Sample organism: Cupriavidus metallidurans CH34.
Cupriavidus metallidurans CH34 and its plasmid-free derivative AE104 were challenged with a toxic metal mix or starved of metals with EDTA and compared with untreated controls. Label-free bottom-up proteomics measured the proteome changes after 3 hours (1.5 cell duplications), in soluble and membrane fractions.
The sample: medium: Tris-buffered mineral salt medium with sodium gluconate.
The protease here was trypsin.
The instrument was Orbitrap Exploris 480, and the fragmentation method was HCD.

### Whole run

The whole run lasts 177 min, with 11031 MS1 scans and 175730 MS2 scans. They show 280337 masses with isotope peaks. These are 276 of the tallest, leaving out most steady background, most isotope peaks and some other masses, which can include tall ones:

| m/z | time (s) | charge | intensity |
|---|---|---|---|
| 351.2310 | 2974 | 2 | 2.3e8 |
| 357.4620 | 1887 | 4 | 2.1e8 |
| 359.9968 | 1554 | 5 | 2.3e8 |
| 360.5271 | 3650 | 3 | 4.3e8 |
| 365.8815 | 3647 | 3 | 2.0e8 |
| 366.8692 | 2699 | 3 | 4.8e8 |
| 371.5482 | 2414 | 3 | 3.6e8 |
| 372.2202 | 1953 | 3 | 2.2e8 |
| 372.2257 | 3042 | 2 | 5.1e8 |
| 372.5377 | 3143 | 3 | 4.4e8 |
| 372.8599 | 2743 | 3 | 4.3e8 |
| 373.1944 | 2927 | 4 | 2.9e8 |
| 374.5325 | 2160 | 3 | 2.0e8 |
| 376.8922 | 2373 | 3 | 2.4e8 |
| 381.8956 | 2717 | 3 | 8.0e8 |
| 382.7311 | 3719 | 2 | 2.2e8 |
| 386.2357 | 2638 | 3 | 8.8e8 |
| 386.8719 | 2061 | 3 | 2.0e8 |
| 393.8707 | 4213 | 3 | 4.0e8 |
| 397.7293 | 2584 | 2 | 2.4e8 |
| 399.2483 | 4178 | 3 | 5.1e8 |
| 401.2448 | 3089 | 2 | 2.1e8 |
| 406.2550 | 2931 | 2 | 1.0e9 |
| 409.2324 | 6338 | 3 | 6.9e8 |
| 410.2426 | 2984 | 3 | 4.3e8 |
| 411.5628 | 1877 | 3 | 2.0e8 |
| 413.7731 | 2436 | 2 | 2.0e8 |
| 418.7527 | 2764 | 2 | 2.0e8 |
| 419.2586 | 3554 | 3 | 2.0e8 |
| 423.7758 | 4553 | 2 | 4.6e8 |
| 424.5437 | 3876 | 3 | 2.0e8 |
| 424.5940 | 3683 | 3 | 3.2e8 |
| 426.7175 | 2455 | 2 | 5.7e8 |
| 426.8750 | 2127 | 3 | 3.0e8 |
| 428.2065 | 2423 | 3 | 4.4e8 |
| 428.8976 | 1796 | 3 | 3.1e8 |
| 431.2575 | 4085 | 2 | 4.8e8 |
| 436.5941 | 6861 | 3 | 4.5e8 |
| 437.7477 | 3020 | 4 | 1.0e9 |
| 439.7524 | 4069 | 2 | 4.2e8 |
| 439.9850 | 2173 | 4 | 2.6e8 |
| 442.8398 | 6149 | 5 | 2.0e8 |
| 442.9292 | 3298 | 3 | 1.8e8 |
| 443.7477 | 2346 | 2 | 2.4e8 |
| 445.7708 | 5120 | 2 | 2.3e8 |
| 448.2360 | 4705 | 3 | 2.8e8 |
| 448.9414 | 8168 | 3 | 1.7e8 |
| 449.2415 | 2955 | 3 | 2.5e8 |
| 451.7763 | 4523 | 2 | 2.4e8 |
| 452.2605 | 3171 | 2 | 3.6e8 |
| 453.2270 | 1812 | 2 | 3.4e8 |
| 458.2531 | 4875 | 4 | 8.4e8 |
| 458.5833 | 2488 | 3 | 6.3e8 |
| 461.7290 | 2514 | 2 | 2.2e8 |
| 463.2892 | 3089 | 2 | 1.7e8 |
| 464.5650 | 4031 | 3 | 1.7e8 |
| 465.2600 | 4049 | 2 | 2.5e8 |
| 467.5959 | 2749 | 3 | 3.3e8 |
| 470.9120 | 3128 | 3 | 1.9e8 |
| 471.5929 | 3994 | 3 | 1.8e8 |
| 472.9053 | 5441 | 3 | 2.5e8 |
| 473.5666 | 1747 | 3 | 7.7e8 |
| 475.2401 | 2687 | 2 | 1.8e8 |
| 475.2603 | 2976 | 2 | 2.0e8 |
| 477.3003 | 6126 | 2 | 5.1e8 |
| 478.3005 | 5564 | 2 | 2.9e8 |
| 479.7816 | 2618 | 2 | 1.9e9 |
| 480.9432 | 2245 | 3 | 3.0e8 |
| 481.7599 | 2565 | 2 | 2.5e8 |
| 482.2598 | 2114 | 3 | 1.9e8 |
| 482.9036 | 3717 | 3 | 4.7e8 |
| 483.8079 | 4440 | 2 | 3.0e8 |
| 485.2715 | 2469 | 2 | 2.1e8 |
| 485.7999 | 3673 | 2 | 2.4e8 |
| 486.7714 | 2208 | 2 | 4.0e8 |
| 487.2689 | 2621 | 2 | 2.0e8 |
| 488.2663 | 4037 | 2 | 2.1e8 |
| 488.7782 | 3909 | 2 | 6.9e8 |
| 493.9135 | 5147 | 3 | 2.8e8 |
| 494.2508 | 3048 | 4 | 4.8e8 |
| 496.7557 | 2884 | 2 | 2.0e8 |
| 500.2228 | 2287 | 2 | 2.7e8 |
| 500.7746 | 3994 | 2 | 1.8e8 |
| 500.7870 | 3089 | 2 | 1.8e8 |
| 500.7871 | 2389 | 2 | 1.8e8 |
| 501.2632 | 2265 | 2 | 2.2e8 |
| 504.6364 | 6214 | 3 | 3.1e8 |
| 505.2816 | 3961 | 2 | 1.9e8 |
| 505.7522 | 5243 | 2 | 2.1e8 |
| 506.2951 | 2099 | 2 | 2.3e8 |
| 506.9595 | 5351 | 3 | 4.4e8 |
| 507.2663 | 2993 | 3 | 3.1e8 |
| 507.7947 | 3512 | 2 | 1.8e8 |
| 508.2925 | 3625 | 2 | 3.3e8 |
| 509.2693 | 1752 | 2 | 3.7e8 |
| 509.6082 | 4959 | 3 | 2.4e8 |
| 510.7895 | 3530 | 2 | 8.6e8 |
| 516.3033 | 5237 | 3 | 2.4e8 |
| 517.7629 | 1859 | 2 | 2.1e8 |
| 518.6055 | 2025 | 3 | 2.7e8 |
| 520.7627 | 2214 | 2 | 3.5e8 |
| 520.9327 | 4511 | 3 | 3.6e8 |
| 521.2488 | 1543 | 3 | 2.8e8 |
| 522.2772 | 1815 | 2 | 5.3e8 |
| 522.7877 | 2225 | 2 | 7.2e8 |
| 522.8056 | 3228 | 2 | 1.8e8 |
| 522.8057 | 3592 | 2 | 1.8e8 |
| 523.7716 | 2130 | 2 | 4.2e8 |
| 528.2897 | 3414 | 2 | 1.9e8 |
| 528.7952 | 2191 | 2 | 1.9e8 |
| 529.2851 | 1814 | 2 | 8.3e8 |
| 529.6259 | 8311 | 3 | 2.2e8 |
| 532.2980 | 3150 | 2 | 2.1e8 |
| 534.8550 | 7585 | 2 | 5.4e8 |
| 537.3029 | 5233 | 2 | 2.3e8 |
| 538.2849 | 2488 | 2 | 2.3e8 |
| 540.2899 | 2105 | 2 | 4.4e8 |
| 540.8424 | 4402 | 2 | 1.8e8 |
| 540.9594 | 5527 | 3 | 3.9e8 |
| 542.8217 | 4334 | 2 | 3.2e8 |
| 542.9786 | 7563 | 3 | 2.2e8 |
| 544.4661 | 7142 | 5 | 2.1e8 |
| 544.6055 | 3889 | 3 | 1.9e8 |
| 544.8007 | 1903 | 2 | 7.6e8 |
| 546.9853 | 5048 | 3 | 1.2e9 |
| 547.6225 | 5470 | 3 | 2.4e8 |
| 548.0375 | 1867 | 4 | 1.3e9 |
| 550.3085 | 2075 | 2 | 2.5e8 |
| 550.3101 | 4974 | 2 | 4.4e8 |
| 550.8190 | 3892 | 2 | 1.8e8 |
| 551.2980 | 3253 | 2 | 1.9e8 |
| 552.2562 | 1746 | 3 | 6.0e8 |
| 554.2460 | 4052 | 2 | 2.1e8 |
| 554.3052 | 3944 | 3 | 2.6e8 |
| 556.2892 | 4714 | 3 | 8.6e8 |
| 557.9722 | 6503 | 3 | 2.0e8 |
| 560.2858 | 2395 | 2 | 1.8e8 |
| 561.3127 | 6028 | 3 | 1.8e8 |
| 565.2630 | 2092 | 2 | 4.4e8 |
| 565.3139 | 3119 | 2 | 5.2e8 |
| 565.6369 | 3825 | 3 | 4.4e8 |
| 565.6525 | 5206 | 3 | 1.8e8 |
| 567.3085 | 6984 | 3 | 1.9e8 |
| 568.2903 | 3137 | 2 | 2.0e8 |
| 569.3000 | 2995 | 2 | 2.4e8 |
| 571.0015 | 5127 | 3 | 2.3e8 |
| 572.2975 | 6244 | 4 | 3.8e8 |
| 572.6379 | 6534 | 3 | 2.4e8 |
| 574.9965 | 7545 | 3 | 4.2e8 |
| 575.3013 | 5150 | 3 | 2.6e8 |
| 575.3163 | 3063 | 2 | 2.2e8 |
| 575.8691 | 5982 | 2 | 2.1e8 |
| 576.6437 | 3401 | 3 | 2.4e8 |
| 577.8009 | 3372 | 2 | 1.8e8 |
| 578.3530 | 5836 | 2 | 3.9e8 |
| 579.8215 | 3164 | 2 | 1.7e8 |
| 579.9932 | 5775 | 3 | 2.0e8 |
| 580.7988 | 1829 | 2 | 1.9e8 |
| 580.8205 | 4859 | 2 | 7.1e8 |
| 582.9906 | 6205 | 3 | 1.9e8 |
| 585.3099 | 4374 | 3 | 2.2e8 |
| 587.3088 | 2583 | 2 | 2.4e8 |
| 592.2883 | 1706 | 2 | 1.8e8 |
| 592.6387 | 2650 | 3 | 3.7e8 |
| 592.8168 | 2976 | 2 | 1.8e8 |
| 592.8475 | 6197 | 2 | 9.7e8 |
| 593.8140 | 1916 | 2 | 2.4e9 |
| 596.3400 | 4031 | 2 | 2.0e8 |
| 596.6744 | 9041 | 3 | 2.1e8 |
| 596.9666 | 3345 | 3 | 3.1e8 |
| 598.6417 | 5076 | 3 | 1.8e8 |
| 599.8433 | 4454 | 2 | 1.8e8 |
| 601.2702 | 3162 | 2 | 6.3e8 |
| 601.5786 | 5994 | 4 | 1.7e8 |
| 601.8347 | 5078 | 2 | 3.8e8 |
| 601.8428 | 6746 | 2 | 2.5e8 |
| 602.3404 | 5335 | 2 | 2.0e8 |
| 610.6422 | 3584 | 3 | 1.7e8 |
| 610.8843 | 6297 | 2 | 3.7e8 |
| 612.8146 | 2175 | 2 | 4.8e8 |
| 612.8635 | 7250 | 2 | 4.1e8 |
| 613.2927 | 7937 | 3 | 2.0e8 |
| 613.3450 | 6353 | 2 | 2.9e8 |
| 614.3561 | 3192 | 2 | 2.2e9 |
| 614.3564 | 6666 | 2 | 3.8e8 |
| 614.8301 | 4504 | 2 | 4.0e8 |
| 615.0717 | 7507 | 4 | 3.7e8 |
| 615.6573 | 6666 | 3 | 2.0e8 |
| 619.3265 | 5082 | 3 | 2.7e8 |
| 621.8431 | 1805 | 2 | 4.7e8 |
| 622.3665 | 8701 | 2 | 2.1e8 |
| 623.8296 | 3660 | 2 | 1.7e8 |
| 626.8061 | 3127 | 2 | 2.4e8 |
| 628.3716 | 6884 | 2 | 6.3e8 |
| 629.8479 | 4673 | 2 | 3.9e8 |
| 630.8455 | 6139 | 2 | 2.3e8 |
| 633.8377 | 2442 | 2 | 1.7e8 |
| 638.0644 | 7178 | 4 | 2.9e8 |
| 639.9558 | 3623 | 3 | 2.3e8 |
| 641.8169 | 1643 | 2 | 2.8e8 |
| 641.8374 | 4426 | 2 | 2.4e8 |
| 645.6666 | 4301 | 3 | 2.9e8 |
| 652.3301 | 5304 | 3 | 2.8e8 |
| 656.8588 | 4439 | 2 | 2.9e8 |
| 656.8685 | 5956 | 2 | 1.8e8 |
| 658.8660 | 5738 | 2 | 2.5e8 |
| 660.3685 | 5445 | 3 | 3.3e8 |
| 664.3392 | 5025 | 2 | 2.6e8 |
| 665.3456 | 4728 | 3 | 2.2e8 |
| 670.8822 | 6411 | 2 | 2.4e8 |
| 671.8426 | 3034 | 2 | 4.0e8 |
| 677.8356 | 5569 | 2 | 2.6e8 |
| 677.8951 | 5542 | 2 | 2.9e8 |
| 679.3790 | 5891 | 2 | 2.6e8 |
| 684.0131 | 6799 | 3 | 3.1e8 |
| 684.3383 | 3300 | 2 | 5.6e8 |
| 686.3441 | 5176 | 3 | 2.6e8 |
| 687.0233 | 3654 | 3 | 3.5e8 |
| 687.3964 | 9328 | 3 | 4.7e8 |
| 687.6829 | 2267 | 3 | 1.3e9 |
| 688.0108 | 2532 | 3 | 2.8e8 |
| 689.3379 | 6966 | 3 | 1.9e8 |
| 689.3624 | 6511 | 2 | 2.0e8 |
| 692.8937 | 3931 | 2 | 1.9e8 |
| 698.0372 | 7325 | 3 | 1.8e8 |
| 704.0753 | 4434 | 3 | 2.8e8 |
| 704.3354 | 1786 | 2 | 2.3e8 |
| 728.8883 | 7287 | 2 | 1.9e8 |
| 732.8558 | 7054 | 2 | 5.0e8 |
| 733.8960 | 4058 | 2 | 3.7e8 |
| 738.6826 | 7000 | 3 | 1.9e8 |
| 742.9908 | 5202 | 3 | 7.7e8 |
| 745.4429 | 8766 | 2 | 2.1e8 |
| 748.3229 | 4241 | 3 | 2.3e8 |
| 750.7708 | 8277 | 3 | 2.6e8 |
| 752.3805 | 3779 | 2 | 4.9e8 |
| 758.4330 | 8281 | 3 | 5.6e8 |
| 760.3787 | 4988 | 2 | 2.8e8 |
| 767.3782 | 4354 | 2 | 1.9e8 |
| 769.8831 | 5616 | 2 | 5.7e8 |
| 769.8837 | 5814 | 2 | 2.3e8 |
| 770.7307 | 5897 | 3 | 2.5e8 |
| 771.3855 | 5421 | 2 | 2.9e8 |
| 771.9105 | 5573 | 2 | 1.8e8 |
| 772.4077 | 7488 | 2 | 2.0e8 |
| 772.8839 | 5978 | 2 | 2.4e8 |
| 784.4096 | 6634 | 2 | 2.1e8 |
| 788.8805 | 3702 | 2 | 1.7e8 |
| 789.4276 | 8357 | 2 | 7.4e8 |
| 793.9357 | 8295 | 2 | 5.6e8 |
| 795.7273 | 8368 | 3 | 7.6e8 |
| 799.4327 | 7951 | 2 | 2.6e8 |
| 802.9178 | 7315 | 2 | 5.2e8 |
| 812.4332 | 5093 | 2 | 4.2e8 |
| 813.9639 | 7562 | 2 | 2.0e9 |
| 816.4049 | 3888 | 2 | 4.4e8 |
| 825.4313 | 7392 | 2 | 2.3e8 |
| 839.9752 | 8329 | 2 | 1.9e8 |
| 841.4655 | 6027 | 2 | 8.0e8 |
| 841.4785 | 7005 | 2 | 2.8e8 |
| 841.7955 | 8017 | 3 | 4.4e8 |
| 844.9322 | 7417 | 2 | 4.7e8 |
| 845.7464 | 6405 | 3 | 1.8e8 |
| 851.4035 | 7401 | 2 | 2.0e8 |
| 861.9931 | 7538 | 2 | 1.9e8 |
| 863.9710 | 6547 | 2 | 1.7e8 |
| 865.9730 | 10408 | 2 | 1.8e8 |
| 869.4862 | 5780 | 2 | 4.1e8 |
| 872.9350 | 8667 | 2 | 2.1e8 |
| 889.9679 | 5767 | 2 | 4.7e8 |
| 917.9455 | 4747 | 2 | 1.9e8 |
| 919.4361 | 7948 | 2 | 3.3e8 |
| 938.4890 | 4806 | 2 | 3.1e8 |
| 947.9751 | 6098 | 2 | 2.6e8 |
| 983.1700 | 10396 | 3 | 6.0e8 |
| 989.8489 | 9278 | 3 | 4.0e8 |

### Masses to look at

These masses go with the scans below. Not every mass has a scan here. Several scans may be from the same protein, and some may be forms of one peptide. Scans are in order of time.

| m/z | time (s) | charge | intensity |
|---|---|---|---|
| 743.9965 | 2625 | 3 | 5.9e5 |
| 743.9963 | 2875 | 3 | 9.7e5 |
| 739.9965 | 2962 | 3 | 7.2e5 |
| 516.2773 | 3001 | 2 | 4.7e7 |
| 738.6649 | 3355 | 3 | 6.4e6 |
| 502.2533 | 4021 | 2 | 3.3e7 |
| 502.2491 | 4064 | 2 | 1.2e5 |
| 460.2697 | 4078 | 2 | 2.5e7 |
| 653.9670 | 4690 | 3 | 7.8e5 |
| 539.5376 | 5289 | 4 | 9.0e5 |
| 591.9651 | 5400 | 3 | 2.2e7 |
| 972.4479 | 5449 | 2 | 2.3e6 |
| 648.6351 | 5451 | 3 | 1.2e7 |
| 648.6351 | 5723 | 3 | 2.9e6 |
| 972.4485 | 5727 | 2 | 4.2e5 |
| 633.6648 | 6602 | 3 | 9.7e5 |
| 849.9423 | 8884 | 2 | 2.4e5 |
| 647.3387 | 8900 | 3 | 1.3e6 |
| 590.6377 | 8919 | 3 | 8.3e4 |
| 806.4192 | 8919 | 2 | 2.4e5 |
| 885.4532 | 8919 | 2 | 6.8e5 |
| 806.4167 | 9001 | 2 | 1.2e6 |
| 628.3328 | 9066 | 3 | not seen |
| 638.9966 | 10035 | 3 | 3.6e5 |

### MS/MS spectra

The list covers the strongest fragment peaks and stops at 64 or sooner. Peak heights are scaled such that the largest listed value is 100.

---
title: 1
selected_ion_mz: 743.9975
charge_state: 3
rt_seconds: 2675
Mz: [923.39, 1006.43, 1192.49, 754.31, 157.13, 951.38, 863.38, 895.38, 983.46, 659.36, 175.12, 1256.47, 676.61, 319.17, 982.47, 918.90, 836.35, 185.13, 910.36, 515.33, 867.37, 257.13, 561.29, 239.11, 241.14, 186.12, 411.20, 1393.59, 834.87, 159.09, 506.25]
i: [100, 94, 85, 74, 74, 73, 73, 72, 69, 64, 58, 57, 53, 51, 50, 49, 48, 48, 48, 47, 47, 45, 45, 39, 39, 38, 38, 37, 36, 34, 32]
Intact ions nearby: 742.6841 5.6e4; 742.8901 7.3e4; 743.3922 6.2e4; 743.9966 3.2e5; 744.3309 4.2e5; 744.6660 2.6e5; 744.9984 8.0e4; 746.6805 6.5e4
Marked peaks:
- y1 +R, 175.12
- y3 +GS, 319.17
- y5 +EI, 561.29
- y7 +C(+57.02)D, 836.35
- y8 +S, 923.39
- y12 2+, 754.31
- y15 2+ +GPQ, 895.38
- b2 +IA, 185.13
- y9-CH4SO, 1006.43
- y15-CH4SO 2+, 863.38
- a2, 157.13
- immonium W, 159.09
Possible sequences: {"IAQQGPQNHWM(+15.99)SC(+57.02)DEIGSR": "99%"}

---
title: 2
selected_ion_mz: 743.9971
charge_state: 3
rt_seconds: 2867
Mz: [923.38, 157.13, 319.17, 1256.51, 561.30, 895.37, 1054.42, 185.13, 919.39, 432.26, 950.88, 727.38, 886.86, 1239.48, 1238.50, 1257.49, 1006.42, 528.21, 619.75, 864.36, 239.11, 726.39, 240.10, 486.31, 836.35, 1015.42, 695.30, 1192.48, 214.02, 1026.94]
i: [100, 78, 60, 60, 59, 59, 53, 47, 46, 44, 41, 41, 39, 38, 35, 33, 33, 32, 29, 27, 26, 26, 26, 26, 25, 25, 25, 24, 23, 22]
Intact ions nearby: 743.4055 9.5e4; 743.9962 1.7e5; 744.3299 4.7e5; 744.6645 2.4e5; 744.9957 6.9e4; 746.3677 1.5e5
Same precursor as scan 1, but 3 min later. The peaks in common include that scan's b2, y3, y5, y7, y8 and y15 2+.
Marked peaks:
- y3 +GSR, 319.17
- y4 +I, 432.26
- y5 +E, 561.30
- y7 +C(+57.02)D, 836.35
- y8 +S, 923.38
- y10 +WM(+15.99), 1256.51
- y15 2+, 895.37
- b2 +IA, 185.13
- y9-CH4SO, 1006.42
- y10-H2O, 1238.50
- y10-NH3, 1239.48
- y10-H2O 2+, 619.75
- y15-NH3 2+, 886.86
- y16-NH3 2+, 950.88
- a2, 157.13
Possible sequences: {"IAQQGPQNHWM(+15.99)SC(+57.02)DEIGSR": "85%"}

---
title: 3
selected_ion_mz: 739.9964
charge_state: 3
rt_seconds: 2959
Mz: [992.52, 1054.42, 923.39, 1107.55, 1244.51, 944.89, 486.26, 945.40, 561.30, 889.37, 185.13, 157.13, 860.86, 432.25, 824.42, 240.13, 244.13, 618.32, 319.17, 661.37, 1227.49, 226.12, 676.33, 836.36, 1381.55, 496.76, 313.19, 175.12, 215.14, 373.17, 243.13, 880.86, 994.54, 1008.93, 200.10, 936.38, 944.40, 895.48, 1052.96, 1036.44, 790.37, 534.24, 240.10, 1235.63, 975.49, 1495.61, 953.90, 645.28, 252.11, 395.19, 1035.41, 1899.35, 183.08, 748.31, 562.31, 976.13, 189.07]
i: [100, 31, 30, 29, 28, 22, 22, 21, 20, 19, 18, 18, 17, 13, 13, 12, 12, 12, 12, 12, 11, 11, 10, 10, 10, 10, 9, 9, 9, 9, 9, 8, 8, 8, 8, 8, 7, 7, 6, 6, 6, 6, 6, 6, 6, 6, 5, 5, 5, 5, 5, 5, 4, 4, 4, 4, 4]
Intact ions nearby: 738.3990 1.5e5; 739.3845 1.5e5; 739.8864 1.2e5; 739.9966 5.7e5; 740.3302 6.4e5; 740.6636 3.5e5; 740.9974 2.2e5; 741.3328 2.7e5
Relative to scan 2, this peptide measures about 12.00 Da lighter. Recurring here: that scan's b2, y3, y4, y5, y7 and y8. Shifted by that mass, divided by the ion's charge: scan 2's y10 to 1244.51, y15 2+ to 889.37.
Marked peaks:
- y1 +R, 175.12
- y3 +GS, 319.17
- y4 +I, 432.25
- y5 +E, 561.30
- y6 +D, 676.33
- y7 +C(+57.02), 836.36
- y8 +S, 923.39
- y9 +M, 1054.42
- y10 +W(+3.99), 1244.51
- y11 +H, 1381.55
- y12 +N, 1495.61
- y12 2+, 748.31
- y14 2+ +PQ, 860.86
- y15 2+ +G, 889.37
- y18 2+ +AQQ, 1052.96
- b2 +IA, 185.13
- b3 +Q, 313.19
- y10-NH3, 1227.49
- y15-NH3 2+, 880.86
- y16-H2O 2+, 944.40
- y16-NH3 2+, 944.89
- y17-NH3 2+, 1008.93
- a2, 157.13
- internal AQ, 200.10
- internal EI-CO, 215.14
- internal PQ, 226.12
- internal EI, 243.13
- internal NH, 252.11
Possible sequences: {"IAQQGPQNHW(+3.99)MSC(+57.02)DEIGSR": "90%"}

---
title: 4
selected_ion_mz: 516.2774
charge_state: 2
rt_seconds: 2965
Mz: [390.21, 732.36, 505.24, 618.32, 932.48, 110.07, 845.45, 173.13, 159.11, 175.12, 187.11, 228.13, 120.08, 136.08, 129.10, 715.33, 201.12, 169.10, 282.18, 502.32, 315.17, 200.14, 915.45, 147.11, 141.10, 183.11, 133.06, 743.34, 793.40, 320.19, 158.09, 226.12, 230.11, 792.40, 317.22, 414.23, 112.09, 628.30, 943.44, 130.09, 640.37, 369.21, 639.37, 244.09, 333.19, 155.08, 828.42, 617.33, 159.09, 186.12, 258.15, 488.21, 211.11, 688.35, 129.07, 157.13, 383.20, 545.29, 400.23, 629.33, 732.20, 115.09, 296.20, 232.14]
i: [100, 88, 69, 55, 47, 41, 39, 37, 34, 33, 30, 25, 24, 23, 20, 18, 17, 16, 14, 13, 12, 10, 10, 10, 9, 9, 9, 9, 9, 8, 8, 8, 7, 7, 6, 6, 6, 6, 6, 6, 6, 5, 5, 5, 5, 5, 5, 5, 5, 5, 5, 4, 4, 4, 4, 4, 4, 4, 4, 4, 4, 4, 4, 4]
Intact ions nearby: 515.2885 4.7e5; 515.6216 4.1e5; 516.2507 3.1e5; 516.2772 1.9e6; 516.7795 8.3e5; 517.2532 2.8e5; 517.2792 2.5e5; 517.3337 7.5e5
Marked peaks:
- y1 +R, 175.12
- y2 +G, 232.14
- y3 +T, 333.19
- y4 +G, 390.21
- y5 +D, 505.24
- y6 +L, 618.32
- y7 +N, 732.36
- y8 +L, 845.45
- y9 +S, 932.48
- b2 +VS, 187.11
- b4 +LN, 414.23
- y1-NH3, 158.09
- y5-NH3, 488.21
- y7-NH3, 715.33
- y8-NH3, 828.42
- y9-NH3, 915.45
- b2-H2O, 169.10
- b3-H2O, 282.18
- a2, 159.11
- internal SL-CO, 173.13
- internal SL-H2O, 183.11
- internal LN-CO, 200.14
- internal SL, 201.12
- internal LN, 228.13
- internal SLN, 315.17
- immonium R-NH3, 112.09
Possible sequences: {"VSLNLDGTGR": "99%"}
Likely also present: RVVFHLYQTPQR [z=3] - b4 502.32, y5 629.33, b5 639.37, y6 792.40

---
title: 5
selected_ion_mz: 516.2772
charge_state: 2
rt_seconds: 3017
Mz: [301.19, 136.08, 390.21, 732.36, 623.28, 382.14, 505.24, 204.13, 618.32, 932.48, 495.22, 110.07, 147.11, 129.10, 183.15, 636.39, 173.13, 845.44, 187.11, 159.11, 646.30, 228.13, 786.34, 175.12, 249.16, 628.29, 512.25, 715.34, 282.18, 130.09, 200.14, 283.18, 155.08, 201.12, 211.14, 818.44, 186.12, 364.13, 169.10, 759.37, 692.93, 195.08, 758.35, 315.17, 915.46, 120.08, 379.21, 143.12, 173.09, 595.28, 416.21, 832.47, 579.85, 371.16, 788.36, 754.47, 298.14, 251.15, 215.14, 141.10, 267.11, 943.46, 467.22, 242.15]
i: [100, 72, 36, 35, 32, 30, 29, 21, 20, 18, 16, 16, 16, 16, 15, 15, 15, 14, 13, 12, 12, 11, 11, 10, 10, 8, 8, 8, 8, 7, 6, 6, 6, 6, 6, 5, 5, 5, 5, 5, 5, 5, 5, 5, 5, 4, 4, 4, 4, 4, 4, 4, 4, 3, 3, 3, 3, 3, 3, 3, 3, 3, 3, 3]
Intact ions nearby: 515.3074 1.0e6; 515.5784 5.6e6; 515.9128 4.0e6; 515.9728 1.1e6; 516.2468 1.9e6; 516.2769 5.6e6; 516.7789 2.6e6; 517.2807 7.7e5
The same precursor as scan 4. Recurring here: that scan's b2, y1, y4, y5, y6, y7, y8 and y9.
Marked peaks:
- y1 +R, 175.12
- y4 +GTG, 390.21
- y5 +D, 505.24
- y6 +L, 618.32
- y7 +N, 732.36
- y8 +L, 845.44
- y9 +S, 932.48
- b2 +VS, 187.11
- y7-NH3, 715.34
- y9-NH3, 915.46
- b2-H2O, 169.10
- b3-H2O, 282.18
- a2, 159.11
- internal SLN, 315.17
Possible sequences: {"VSLNLDGTGR": "99%"}

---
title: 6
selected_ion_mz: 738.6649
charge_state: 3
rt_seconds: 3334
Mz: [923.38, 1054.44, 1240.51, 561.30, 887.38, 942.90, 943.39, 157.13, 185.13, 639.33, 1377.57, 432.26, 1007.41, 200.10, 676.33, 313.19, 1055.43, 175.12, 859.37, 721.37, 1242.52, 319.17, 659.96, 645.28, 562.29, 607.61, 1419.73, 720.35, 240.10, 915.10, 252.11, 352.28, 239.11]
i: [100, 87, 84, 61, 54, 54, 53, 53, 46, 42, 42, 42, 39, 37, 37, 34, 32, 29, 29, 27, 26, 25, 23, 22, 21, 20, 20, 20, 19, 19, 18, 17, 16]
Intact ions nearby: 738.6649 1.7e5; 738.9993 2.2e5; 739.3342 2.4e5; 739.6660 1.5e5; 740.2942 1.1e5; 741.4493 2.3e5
Relative to scan 3, the neutral mass is about 3.99 Da lighter. Shared peaks include scan 3's b3, y1, y3, y4, y5, y6, y8 and y9. Moved by the same mass, divided by the ion's charge: scan 3's y10 to 1240.51, y11 to 1377.57, y15 2+ to 887.38.
Marked peaks:
- y1 +R, 175.12
- y3 +GS, 319.17
- y4 +I, 432.26
- y5 +E, 561.30
- y6 +D, 676.33
- y8 +SC(+57.02), 923.38
- y9 +M, 1054.44
- y10 +W, 1240.51
- y11 +H, 1377.57
- y15 2+, 887.38
- b2 +IA, 185.13
- b3 +Q, 313.19
- y16-NH3 2+, 942.90
- a2, 157.13
- internal AQ, 200.10
- internal NH, 252.11
Possible sequences: {"IAQQGPQNHWMSC(+57.02)DEIGSR": "99%"}

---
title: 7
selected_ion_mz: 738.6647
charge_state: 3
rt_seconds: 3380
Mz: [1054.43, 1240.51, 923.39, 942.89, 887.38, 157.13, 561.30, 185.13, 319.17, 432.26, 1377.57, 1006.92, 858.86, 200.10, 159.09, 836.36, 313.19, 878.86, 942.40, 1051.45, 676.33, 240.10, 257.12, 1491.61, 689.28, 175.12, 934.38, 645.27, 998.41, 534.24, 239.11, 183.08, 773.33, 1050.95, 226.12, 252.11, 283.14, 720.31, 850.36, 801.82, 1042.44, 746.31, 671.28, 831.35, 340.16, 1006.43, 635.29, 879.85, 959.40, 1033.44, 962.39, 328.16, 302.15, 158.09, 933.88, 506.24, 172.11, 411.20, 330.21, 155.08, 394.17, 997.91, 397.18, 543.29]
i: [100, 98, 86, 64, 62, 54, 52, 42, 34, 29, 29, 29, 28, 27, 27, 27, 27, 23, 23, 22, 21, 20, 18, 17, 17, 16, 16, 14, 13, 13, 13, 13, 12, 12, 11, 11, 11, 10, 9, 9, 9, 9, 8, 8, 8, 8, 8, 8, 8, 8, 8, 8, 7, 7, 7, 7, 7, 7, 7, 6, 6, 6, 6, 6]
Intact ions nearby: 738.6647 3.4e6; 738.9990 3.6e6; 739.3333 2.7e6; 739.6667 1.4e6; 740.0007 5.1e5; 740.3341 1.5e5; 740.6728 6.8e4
The same precursor as scan 6. The peaks in common include that scan's y4, y5, y6, y8, y9, y10, y11 and y15 2+.
Marked peaks:
- y1 +R, 175.12
- y3 +GS, 319.17
- y4 +I, 432.26
- y5 +E, 561.30
- y6 +D, 676.33
- y7 +C(+57.02), 836.36
- y8 +S, 923.39
- y9 +M, 1054.43
- y10 +W, 1240.51
- y11 +H, 1377.57
- y11 2+, 689.28
- y12 +N, 1491.61
- y12 2+, 746.31
- y14 2+ +PQ, 858.86
- y15 2+ +G, 887.38
- y18 2+ +AQQ, 1050.95
- b2 +IA, 185.13
- b3 +Q, 313.19
- y1-NH3, 158.09
- y3-NH3, 302.15
- y5-H2O, 543.29
- y13-NH3 2+, 801.82
- y14-NH3 2+, 850.36
- y15-NH3 2+, 878.86
- y16-H2O 2+, 942.40
- y16-NH3 2+, 942.89
- y17-H2O 2+, 1006.43
- y17-NH3 2+, 1006.92
- y18-NH3 2+, 1042.44
- a2, 157.13
- internal GP, 155.08
- internal AQ-CO, 172.11
- internal AQ, 200.10
- internal PQ, 226.12
- internal NH, 252.11
- internal QQ, 257.12
- internal QGP, 283.14
- internal AQQ, 328.16
- internal PQN, 340.16
- internal GPQN, 397.18
- internal QQGP, 411.20
- immonium W, 159.09
- y18 2+ isotope, 1051.45
Possible sequences: {"IAQQGPQNHWMSC(+57.02)DEIGSR": "99%"}

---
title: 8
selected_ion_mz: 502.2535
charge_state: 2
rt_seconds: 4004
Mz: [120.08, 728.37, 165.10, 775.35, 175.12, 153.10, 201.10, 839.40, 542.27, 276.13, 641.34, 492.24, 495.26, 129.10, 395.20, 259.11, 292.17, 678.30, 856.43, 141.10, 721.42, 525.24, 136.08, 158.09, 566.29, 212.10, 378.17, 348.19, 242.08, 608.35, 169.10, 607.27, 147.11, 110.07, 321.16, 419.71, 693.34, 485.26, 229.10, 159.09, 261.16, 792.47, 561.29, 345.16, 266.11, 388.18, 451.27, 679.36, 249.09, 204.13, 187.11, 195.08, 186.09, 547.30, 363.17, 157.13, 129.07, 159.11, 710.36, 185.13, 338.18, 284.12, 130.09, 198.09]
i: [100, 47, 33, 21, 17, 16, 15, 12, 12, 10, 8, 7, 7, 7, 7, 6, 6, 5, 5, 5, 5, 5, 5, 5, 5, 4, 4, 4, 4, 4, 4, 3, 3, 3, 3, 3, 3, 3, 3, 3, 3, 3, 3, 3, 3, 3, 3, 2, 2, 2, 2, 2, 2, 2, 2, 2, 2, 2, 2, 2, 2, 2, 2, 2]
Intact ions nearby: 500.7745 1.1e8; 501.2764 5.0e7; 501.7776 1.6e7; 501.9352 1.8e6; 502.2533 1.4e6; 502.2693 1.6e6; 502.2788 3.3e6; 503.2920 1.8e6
Marked peaks:
- y1 +R, 175.12
- y2 +Y, 338.18
- y3 +G, 395.20
- y4 +F, 542.27
- y5 +V, 641.34
- y6 +S, 728.37
- y7 +Q, 856.43
- b2 +FQ, 276.13
- b3 +S, 363.17
- y1-NH3, 158.09
- y2-NH3, 321.16
- y3-NH3, 378.17
- y4-NH3, 525.24
- y6-H2O, 710.36
- y7-NH3, 839.40
- y7-H2O 2+, 419.71
- b2-NH3, 259.11
- b3-H2O, 345.16
- internal SV-CO, 159.11
- internal SV-H2O, 169.10
- internal SV, 187.11
- immonium F, 120.08
- immonium Y, 136.08
Possible sequences: {"FQSVFGYR": "99%"}

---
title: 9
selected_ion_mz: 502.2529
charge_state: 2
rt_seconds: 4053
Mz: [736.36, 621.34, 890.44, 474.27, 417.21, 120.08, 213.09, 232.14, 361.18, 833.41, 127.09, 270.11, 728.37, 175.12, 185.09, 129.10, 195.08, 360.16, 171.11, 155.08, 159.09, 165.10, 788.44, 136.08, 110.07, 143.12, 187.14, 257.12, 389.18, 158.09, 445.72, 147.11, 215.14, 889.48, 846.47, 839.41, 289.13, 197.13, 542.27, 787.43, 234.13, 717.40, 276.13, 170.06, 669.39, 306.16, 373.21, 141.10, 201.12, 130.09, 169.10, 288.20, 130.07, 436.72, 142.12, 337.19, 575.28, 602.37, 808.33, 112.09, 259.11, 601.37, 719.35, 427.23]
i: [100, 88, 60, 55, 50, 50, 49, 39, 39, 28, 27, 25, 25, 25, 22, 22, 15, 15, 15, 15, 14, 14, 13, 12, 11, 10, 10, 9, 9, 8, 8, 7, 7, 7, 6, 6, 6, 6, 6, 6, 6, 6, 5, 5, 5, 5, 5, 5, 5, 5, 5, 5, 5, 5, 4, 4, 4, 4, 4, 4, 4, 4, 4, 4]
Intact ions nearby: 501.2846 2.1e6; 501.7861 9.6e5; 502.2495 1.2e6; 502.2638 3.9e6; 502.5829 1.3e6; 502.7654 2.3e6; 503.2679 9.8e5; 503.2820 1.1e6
The same precursor as scan 8. The peaks in common include scan 8's b2, y1, y4 and y6.
Marked peaks:
- y1 +R, 175.12
- y4 +FGY, 542.27
- y6 +SV, 728.37
- b2 +FQ, 276.13
- y1-NH3, 158.09
- y7-NH3, 839.41
- b2-NH3, 259.11
- immonium R-NH3, 112.09
- immonium F, 120.08
- immonium Y, 136.08
Possible sequences: {"FQSVFGYR": "85%"}
Likely also present: LGPDFIEGR [z=2] - b2 171.11, y2 232.14, y3 361.18, y4 474.27, y5 621.34, y6 736.36, y7 833.41, y8 890.44

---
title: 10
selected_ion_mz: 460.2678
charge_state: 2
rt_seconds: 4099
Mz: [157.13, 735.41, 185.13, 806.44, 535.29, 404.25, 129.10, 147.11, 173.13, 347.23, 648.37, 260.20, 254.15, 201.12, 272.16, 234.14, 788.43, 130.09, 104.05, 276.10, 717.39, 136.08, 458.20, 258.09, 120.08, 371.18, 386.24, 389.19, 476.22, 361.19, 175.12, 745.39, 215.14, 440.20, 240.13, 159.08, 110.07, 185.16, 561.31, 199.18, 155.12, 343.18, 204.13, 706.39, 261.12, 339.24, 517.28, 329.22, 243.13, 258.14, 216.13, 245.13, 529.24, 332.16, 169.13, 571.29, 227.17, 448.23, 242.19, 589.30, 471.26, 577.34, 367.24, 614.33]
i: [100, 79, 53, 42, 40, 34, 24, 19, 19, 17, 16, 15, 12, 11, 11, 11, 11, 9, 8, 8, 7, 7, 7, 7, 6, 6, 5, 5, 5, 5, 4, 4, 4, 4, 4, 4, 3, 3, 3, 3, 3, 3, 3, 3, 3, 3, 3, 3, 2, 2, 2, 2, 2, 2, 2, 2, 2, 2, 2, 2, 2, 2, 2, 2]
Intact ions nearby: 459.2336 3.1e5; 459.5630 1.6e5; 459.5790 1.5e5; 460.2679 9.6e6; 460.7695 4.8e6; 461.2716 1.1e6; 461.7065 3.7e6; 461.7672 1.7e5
Marked peaks:
- y1 +K, 147.11
- y2 +L, 260.20
- y3 +S, 347.23
- y4 +G, 404.25
- y5 +M, 535.29
- y6 +L, 648.37
- y7 +S, 735.41
- y8 +A, 806.44
- b2 +LA, 185.13
- b3 +S, 272.16
- y1-H2O, 129.10
- y1-NH3, 130.09
- y2-H2O, 242.19
- y3-H2O, 329.22
- y4-H2O, 386.24
- y5-H2O, 517.28
- y7-H2O, 717.39
- y8-H2O, 788.43
- b3-H2O, 254.15
- b4-H2O, 367.24
- a2, 157.13
- internal AS, 159.08
- internal SL-CO, 173.13
- internal SL, 201.12
- internal GSL-H2O, 240.13
- internal LM, 245.13
- internal MGS-H2O, 258.09
- internal GSL, 258.14
- internal MGS, 276.10
- internal SLM, 332.16
- internal SLMG, 389.19
- immonium M, 104.05
Possible sequences: {"LASLMGSLK": "99%"}

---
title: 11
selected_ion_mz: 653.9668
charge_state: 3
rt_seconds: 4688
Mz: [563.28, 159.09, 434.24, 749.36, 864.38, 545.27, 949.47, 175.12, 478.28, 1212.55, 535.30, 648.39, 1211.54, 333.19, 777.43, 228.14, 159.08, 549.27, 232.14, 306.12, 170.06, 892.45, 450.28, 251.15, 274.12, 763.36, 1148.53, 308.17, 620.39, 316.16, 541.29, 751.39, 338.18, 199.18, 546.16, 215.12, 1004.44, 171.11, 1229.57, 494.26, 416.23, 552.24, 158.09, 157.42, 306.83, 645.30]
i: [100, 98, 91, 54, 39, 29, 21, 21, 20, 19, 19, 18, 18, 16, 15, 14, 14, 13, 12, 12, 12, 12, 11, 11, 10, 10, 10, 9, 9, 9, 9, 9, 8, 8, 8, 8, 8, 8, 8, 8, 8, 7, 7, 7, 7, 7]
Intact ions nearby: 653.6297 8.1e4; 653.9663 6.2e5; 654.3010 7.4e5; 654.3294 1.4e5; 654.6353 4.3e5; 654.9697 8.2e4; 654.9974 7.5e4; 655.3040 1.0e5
Marked peaks:
- y1 +R, 175.12
- y2 +G, 232.14
- y3 +T, 333.19
- y4 +T, 434.24
- y5 +E, 563.28
- y6 +W, 749.36
- y7 +D, 864.38
- b3 +GGL, 228.14
- b5 +LH, 478.28
- b6 +G, 535.30
- b7 +I, 648.39
- b8 +E, 777.43
- b9 +N(+0.98), 892.45
- b10 +G, 949.47
- b12 +M(+15.99)D, 1211.54
- y1-NH3, 158.09
- y2-NH3, 215.12
- y3-NH3, 316.16
- y4-H2O, 416.23
- y5-H2O, 545.27
- y9-CH4SO, 1004.44
- a5, 450.28
- a7, 620.39
- internal TG, 159.08
- internal GL, 171.11
- internal LH, 251.15
- internal LHG, 308.17
- immonium W, 159.09
- b12 isotope, 1212.55
Possible sequences: {"GGLLHGIEN(+0.98)GM(+15.99)DWETTGR": "99%"}

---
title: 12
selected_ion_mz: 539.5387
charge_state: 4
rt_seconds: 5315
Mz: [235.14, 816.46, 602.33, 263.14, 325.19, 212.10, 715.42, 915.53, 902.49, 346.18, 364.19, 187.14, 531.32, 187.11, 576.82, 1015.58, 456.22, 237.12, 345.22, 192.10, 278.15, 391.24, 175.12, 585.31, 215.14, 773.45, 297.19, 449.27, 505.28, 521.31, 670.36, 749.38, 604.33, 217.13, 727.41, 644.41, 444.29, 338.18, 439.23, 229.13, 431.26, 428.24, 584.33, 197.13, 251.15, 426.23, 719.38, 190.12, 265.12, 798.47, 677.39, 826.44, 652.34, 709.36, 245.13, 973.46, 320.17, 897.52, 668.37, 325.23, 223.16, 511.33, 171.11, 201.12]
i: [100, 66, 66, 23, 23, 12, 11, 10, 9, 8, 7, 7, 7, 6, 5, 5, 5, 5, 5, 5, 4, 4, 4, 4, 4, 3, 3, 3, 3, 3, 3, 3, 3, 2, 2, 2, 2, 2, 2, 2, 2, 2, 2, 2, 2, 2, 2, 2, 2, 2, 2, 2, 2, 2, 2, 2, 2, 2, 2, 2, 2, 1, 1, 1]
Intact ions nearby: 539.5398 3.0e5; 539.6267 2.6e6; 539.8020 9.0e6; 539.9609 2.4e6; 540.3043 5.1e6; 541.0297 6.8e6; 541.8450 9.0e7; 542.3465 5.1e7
Marked peaks: no ion series assigned
Possible sequences: unidentified
A peptide near this m/z would explain some peaks: YTSIHIEELSVVAR [z=3] - y1 175.12, b2 265.12, y4 444.29, y5 531.32, y6 644.41, y7 773.45, y8 902.49, b8 973.46, y9 1015.58

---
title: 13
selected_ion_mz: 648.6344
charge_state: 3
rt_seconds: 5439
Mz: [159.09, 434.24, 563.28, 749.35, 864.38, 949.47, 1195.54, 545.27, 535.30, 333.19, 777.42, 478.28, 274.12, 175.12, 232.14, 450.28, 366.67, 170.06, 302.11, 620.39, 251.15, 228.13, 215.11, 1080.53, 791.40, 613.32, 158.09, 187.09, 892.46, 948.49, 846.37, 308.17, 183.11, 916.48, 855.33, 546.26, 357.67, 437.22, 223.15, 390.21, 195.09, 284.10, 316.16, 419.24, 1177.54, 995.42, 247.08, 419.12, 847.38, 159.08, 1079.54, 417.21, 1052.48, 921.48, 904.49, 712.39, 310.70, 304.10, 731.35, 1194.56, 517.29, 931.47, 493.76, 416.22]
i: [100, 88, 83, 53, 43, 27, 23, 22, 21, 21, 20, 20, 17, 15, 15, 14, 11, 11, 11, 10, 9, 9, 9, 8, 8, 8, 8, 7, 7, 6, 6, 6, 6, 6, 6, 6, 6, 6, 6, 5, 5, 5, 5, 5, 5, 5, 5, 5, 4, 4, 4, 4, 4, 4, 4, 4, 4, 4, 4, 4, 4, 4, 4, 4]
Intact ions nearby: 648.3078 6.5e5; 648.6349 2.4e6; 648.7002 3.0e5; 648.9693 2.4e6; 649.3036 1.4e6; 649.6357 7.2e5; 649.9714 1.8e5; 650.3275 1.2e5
Compared with scan 11, this peptide measures about 16.00 Da lighter. Recurring here: that scan's b10, y1, y2, y3, y4, y5, y6 and y7. Moved by the same mass: scan 11's b12 to 1195.54.
Marked peaks:
- y1 +R, 175.12
- y2 +G, 232.14
- y3 +T, 333.19
- y4 +T, 434.24
- y5 +E, 563.28
- y6 +W, 749.35
- y7 +D, 864.38
- y8 +M, 995.42
- b3 +GGL, 228.13
- b5 +LH, 478.28
- b6 +G, 535.30
- b8 +IE, 777.42
- b9 +N(+0.98), 892.46
- b10 +G, 949.47
- b12 +MD, 1195.54
- y1-NH3, 158.09
- y2-NH3, 215.11
- y3-NH3, 316.16
- y4-H2O, 416.22
- y4-NH3, 417.21
- y5-H2O, 545.27
- y6-H2O, 731.35
- y6-NH3 2+, 366.67
- y7-H2O, 846.37
- b6-H2O, 517.29
- b10-H2O, 931.47
- b12-H2O, 1177.54
- a5, 450.28
- a10, 921.48
- internal TG, 159.08
- internal HG, 195.09
- internal LH-CO, 223.15
- internal MD, 247.08
- internal LH, 251.15
- internal DW-CO, 274.12
- internal DW, 302.11
- internal N(+0.98)GM, 304.10
- internal LHG, 308.17
- internal N(+0.98)GMD, 419.12
- immonium W, 159.09
Possible sequences: {"GGLLHGIEN(+0.98)GMDWETTGR": "99%"}

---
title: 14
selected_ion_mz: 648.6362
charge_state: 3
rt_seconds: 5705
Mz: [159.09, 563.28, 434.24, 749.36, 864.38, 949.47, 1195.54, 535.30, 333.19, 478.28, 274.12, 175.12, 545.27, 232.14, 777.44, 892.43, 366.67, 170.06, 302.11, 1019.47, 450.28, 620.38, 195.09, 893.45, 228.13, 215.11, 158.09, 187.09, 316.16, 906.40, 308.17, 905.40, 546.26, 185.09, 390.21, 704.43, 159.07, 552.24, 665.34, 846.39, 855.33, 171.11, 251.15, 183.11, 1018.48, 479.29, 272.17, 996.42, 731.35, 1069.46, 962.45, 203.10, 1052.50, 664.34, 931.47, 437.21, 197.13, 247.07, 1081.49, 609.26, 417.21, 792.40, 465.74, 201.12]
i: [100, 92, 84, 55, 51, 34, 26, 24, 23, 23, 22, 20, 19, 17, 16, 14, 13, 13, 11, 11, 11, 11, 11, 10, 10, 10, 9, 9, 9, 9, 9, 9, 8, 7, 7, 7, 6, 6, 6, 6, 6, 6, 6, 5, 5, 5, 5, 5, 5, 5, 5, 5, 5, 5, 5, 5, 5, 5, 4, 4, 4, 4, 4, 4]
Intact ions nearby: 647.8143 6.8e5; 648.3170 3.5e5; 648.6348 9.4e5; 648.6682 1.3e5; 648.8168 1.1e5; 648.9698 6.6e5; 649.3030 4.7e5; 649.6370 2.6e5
Same precursor as scan 13, but 4 min later. Recurring here: scan 13's b12, y1, y2, y3, y4, y5, y6 and y7.
Marked peaks:
- y1 +R, 175.12
- y2 +G, 232.14
- y3 +T, 333.19
- y4 +T, 434.24
- y5 +E, 563.28
- y6 +W, 749.36
- y7 +D, 864.38
- b3 +GGL, 228.13
- b5 +LH, 478.28
- b6 +G, 535.30
- b10, 949.47
- b12 +MD, 1195.54
- y1-NH3, 158.09
- y2-NH3, 215.11
- y3-NH3, 316.16
- y4-NH3, 417.21
- y5-H2O, 545.27
- y6-H2O, 731.35
- y6-NH3 2+, 366.67
- b10-H2O, 931.47
- a5, 450.28
- internal TG, 159.07
- internal GL, 171.11
- internal TT-H2O, 185.09
- internal HG, 195.09
- internal TT, 203.10
- internal MD, 247.07
- internal LH, 251.15
- internal DW-CO, 274.12
- internal DW, 302.11
- internal LHG, 308.17
- internal HGIE, 437.21
- immonium W, 159.09
Possible sequences: {"GGLLHGIEN(+0.98)GMDWETTGR": "95%"}

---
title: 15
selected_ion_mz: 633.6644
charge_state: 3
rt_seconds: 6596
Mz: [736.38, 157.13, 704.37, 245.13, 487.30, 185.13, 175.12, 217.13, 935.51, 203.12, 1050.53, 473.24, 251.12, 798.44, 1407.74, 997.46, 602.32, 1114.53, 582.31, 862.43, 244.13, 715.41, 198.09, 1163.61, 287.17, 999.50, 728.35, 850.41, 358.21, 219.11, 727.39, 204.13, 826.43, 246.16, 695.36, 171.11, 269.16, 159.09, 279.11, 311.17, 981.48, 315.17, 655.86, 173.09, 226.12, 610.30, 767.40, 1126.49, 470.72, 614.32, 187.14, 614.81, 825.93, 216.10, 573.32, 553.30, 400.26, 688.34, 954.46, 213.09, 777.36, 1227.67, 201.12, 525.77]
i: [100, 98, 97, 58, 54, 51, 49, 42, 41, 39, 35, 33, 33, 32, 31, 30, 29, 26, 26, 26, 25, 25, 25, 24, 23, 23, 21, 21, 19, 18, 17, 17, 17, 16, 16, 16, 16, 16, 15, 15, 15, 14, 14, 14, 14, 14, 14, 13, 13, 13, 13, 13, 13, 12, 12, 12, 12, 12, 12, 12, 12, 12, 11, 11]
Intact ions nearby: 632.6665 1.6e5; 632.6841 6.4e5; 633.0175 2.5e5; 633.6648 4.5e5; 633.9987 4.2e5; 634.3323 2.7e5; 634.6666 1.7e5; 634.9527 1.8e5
Marked peaks:
- y1 +R, 175.12
- y2 +A, 246.16
- y4 +QI, 487.30
- y5 +D, 602.32
- y6 +L, 715.41
- y6 2+, 358.21
- y7 +M(+15.99), 862.43
- y8 +H, 999.50
- y9 +D, 1114.53
- y10 2+ +L, 614.32
- y12 2+ +PF, 736.38
- b2 +LA, 185.13
- y7-CH4SO, 798.44
- y8-CH4SO, 935.51
- y8-H2O, 981.48
- y9-CH4SO, 1050.53
- y10-CH4SO 2+, 582.31
- y12-CH4SO, 1407.74
- y12-CH4SO 2+, 704.37
- b4-H2O, 311.17
- a2, 157.13
- internal ASG-H2O, 198.09
- internal ASG, 216.10
- internal SGV-H2O, 226.12
- internal SGV, 244.13
- internal ASGV, 315.17
- internal PFLD, 473.24
Possible sequences: {"LASGVPFLDHM(+15.99)LDQIAR": "99%"}

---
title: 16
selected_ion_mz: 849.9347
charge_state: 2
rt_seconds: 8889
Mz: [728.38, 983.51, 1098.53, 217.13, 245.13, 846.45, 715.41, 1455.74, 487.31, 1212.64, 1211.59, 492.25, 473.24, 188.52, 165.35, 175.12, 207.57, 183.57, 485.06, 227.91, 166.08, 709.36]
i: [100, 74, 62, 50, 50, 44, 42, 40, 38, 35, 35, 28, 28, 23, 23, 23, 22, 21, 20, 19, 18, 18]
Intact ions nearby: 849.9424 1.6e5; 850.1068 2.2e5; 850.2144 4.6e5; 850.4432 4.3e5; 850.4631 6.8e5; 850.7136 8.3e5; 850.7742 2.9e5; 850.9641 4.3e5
Against scan 15, this peptide measures about 200.12 Da lighter. The peaks in common include scan 15's y1, y4 and y6.
Marked peaks:
- y1 +R, 175.12
- y4 +QIA, 487.31
- y6 +LD, 715.41
- y7 +M, 846.45
- y8 +H, 983.51
- y8 2+, 492.25
- y9 +D, 1098.53
- y12 +PFL, 1455.74
- y12 2+, 728.38
- internal PF-CO, 217.13
- internal PF, 245.13
- internal PFLD, 473.24
Possible sequences: {"SGVPFLDHMLDQIAR": "99%"}

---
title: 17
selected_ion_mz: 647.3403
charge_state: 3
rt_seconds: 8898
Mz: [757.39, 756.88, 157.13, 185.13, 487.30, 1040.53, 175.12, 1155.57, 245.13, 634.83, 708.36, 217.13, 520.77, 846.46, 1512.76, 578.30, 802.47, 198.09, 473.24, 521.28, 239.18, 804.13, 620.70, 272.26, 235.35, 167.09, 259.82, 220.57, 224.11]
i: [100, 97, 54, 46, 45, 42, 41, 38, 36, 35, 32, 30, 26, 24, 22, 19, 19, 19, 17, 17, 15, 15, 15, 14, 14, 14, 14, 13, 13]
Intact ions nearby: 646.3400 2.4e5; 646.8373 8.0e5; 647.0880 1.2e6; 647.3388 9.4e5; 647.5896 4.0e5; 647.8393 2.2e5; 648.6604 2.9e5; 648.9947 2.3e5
Relative to scan 15, the neutral mass is about 41.03 Da heavier. Recurring here: scan 15's b2, y1 and y4. Shifted by that mass, divided by the ion's charge: that scan's y8 to 1040.53, y9 to 1155.57, y10 2+ to 634.83, y12 2+ to 756.88.
Marked peaks:
- y1 +R, 175.12
- y4 +QIA, 487.30
- y7 +MLD, 846.46
- y8 +H(+57.02), 1040.53
- y8 2+, 520.77
- y9 +D, 1155.57
- y10 2+ +L, 634.83
- y11 2+ +F, 708.36
- y12 +P, 1512.76
- y12 2+, 756.88
- b2 +LA, 185.13
- a2, 157.13
- internal PF-CO, 217.13
- internal PF, 245.13
- internal PFLD, 473.24
- y12 2+ isotope, 757.39
Possible sequences: {"LASGVPFLDH(+57.02)MLDQIAR": "70%"}

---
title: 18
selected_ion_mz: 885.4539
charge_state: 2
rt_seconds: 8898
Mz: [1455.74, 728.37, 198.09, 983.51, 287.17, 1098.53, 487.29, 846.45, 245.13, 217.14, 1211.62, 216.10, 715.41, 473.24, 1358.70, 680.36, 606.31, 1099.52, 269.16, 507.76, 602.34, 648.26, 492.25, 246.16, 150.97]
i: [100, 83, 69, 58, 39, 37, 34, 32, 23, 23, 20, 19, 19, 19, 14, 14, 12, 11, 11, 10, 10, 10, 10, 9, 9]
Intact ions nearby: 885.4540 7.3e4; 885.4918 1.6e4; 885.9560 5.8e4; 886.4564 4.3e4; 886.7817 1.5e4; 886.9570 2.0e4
Relative to scan 16, the neutral mass is about 71.04 Da heavier. Shared peaks include scan 16's y4, y6, y7, y8, y8 2+, y9, y12 and y12 2+. Moved by the same mass: scan 16's y1 to 246.16 (y2 here).
Marked peaks:
- y2 +AR, 246.16
- y4 +QI, 487.29
- y6 +LD, 715.41
- y7 +M, 846.45
- y8 +H, 983.51
- y8 2+, 492.25
- y9 +D, 1098.53
- y10 +L, 1211.62
- y10 2+, 606.31
- y11 +F, 1358.70
- y12 +P, 1455.74
- y12 2+, 728.37
- b3 +ASG, 216.10
- b3-H2O, 198.09
- internal PF-CO, 217.14
- internal PF, 245.13
- internal PFLD, 473.24
Possible sequences: {"ASGVPFLDHMLDQIAR": "99%"}

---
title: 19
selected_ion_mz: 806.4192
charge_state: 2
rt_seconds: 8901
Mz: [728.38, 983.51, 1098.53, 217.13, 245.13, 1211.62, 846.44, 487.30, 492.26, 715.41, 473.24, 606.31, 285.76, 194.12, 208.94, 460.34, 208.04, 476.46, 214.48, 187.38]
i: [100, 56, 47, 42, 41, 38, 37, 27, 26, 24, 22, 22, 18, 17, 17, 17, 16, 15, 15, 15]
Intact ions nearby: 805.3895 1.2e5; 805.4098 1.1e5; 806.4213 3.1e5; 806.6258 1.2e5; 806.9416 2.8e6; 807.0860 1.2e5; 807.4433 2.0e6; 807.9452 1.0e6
Against scan 16, this peptide measures about 87.03 Da lighter. The peaks in common include that scan's y4, y6, y7, y8, y8 2+, y9 and y12 2+.
Marked peaks:
- y4, 487.30
- y6 +LD, 715.41
- y7 +M, 846.44
- y8 +H, 983.51
- y8 2+, 492.26
- y9 +D, 1098.53
- y10 +L, 1211.62
- y10 2+, 606.31
- y12 2+ +PF, 728.38
- internal PF-CO, 217.13
- internal PF, 245.13
- internal PFLD, 473.24
Possible sequences: {"GVPFLDHMLDQIAR": "99%"}

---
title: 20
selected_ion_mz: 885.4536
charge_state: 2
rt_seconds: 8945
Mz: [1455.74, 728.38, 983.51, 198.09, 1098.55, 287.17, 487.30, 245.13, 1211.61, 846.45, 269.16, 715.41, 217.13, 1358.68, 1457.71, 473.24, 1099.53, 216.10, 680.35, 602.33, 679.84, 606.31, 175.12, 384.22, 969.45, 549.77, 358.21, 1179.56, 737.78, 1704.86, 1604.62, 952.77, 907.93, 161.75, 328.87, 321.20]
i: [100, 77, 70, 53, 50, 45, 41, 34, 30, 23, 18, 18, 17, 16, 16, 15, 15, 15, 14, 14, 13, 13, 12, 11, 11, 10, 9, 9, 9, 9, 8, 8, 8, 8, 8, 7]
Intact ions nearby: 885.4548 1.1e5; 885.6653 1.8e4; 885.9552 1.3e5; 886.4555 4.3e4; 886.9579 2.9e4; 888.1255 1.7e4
The same precursor as scan 18. Recurring here: that scan's y7, y8, y9, y10, y10 2+, y11, y12 and y12 2+.
Marked peaks:
- y1 +R, 175.12
- y4 +QIA, 487.30
- y5 +D, 602.33
- y6 +L, 715.41
- y7 +M, 846.45
- y8 +H, 983.51
- y9 +D, 1098.55
- y9 2+, 549.77
- y10 +L, 1211.61
- y10 2+, 606.31
- y11 +F, 1358.68
- y11 2+, 679.84
- y12 +P, 1455.74
- y12 2+, 728.38
- b3 +ASG, 216.10
- b3-H2O, 198.09
- internal PF-CO, 217.13
- internal PF, 245.13
- internal PFL, 358.21
- internal PFLD, 473.24
Possible sequences: {"ASGVPFLDHMLDQIAR": "99%"}

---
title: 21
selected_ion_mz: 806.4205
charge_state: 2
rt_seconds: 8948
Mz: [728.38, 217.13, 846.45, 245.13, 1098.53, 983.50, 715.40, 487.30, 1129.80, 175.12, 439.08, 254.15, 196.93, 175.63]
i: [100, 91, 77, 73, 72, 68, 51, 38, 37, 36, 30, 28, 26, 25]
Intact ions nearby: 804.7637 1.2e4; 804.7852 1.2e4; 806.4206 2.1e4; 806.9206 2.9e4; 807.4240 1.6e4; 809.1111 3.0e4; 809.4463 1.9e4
The same precursor as scan 19. Recurring here: scan 19's y4, y6, y7, y8, y9 and y12 2+.
Marked peaks:
- y1 +R, 175.12
- y4 +QIA, 487.30
- y6 +LD, 715.40
- y7 +M, 846.45
- y8 +H, 983.50
- y9 +D, 1098.53
- y12 2+ +PFL, 728.38
- b3 +GVP, 254.15
- internal PF-CO, 217.13
- internal PF, 245.13
Possible sequences: {"GVPFLDHMLDQIAR": "99%"}

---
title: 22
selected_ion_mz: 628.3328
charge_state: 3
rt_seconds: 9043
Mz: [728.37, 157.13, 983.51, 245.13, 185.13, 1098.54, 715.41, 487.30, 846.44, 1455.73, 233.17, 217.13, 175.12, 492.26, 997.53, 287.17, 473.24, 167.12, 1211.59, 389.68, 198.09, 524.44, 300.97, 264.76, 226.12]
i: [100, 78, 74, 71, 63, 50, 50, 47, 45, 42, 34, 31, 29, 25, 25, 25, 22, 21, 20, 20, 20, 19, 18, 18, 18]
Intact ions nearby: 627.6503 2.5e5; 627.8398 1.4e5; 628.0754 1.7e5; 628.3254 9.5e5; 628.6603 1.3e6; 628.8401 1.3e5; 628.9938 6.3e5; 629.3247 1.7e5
Relative to scan 15, this peptide measures about 15.99 Da lighter. Shared peaks include that scan's b2, y1, y4 and y6. Moved by the same mass, divided by the ion's charge: that scan's y8 to 983.51, y9 to 1098.54, y12 2+ to 728.37.
Marked peaks:
- y1 +R, 175.12
- y4 +QIA, 487.30
- y6 +LD, 715.41
- y8 +HM, 983.51
- y8 2+, 492.26
- y9 +D, 1098.54
- y12 2+ +PFL, 728.37
- b2 +LA, 185.13
- b2-H2O, 167.12
- a2, 157.13
- internal PF-CO, 217.13
- internal PF, 245.13
- internal PFLD, 473.24
Possible sequences: {"LASGVPFLDHMLDQIAR": "99%"}

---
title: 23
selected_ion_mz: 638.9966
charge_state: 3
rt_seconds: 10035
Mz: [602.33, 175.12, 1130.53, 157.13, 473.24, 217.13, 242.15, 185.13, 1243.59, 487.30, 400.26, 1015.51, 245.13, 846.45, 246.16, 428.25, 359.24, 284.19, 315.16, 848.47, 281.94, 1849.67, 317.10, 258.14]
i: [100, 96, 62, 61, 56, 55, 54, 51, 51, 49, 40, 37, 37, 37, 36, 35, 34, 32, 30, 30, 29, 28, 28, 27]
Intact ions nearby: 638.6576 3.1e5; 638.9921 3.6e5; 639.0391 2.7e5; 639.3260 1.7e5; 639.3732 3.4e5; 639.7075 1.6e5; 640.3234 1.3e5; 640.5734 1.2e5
Compared with scan 15, this peptide measures about 16.00 Da heavier. Recurring here: scan 15's b2, y1, y2, y4 and y5. Moved by the same mass: scan 15's y8 to 1015.51, y9 to 1130.53.
Marked peaks:
- y1 +R, 175.12
- y2 +A, 246.16
- y3 +I, 359.24
- y4 +Q, 487.30
- y5 +D, 602.33
- y8 +H(+15.99)M(+15.99)L, 1015.51
- y9 +D, 1130.53
- b2 +LA, 185.13
- b5 +SGV, 428.25
- a2, 157.13
- a5, 400.26
- internal PF-CO, 217.13
- internal QI, 242.15
- internal PF, 245.13
- internal ASGV, 315.16
- internal PFLD, 473.24
Possible sequences: {"LASGVPFLDH(+15.99)M(+15.99)LDQIAR": "75%"}

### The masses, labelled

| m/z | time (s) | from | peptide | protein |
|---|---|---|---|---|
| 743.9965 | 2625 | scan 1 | IAQQGPQNHWM(+15.99)SC(+57.02)DEIGSR | Carbohydrate kinase, PfkB family (Q1LIT5) |
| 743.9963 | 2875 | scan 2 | IAQQGPQNHWM(+15.99)SC(+57.02)DEIGSR | Carbohydrate kinase, PfkB family (Q1LIT5) |
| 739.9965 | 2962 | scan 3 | IAQQGPQNHW(+3.99)MSC(+57.02)DEIGSR | Carbohydrate kinase, PfkB family (Q1LIT5) |
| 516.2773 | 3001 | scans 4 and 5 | VSLNLDGTGR | hisB |
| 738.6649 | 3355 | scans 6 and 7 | IAQQGPQNHWMSC(+57.02)DEIGSR | Carbohydrate kinase, PfkB family (Q1LIT5) |
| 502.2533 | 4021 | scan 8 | FQSVFGYR | Carbohydrate kinase, PfkB family (Q1LIT5) |
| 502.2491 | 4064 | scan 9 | FQSVFGYR | Carbohydrate kinase, PfkB family (Q1LIT5) |
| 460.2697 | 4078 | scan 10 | LASLMGSLK | Carbohydrate kinase, PfkB family (Q1LIT5) |
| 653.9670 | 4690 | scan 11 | GGLLHGIEN(+0.98)GM(+15.99)DWETTGR | Carbohydrate kinase, PfkB family (Q1LIT5) |
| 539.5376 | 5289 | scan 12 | no label | - |
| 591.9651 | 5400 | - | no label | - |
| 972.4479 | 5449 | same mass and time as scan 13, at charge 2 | GGLLHGIEN(+0.98)GMDWETTGR | Carbohydrate kinase, PfkB family (Q1LIT5) |
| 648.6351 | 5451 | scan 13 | GGLLHGIEN(+0.98)GMDWETTGR | Carbohydrate kinase, PfkB family (Q1LIT5) |
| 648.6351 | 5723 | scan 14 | GGLLHGIEN(+0.98)GMDWETTGR | Carbohydrate kinase, PfkB family (Q1LIT5) |
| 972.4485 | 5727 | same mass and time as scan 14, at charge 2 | GGLLHGIEN(+0.98)GMDWETTGR | Carbohydrate kinase, PfkB family (Q1LIT5) |
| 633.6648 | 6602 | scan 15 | LASGVPFLDHM(+15.99)LDQIAR | hisB |
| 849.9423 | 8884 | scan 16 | SGVPFLDHMLDQIAR | hisB |
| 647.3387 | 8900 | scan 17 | LASGVPFLDH(+57.02)MLDQIAR (uncertain) | hisB, if the peptide is right |
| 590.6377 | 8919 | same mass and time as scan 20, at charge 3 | ASGVPFLDHMLDQIAR | hisB |
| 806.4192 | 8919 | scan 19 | GVPFLDHMLDQIAR | hisB |
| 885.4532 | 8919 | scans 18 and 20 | ASGVPFLDHMLDQIAR | hisB |
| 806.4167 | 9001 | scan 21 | GVPFLDHMLDQIAR | hisB |
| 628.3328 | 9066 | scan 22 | LASGVPFLDHMLDQIAR | hisB |
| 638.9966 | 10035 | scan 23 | LASGVPFLDH(+15.99)M(+15.99)LDQIAR (uncertain) | hisB, if the peptide is right |

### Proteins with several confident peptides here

- Scans 1, 2, 3, 6, 7, 8, 9, 10, 11, 13 and 14: 4 peptides of Carbohydrate kinase, PfkB family (Rmet_3069, Q1LIT5). These scans cover residues 260-313 of its 315 residues.
- Scans 4, 5, 15, 16, 18, 19, 20, 21 and 22: 5 peptides of Imidazoleglycerol-phosphate dehydratase (hisB, Q1LIA8). These scans cover residues 17-26 and 29-45 of its 195 residues. Scans 17 and 23 may belong here too.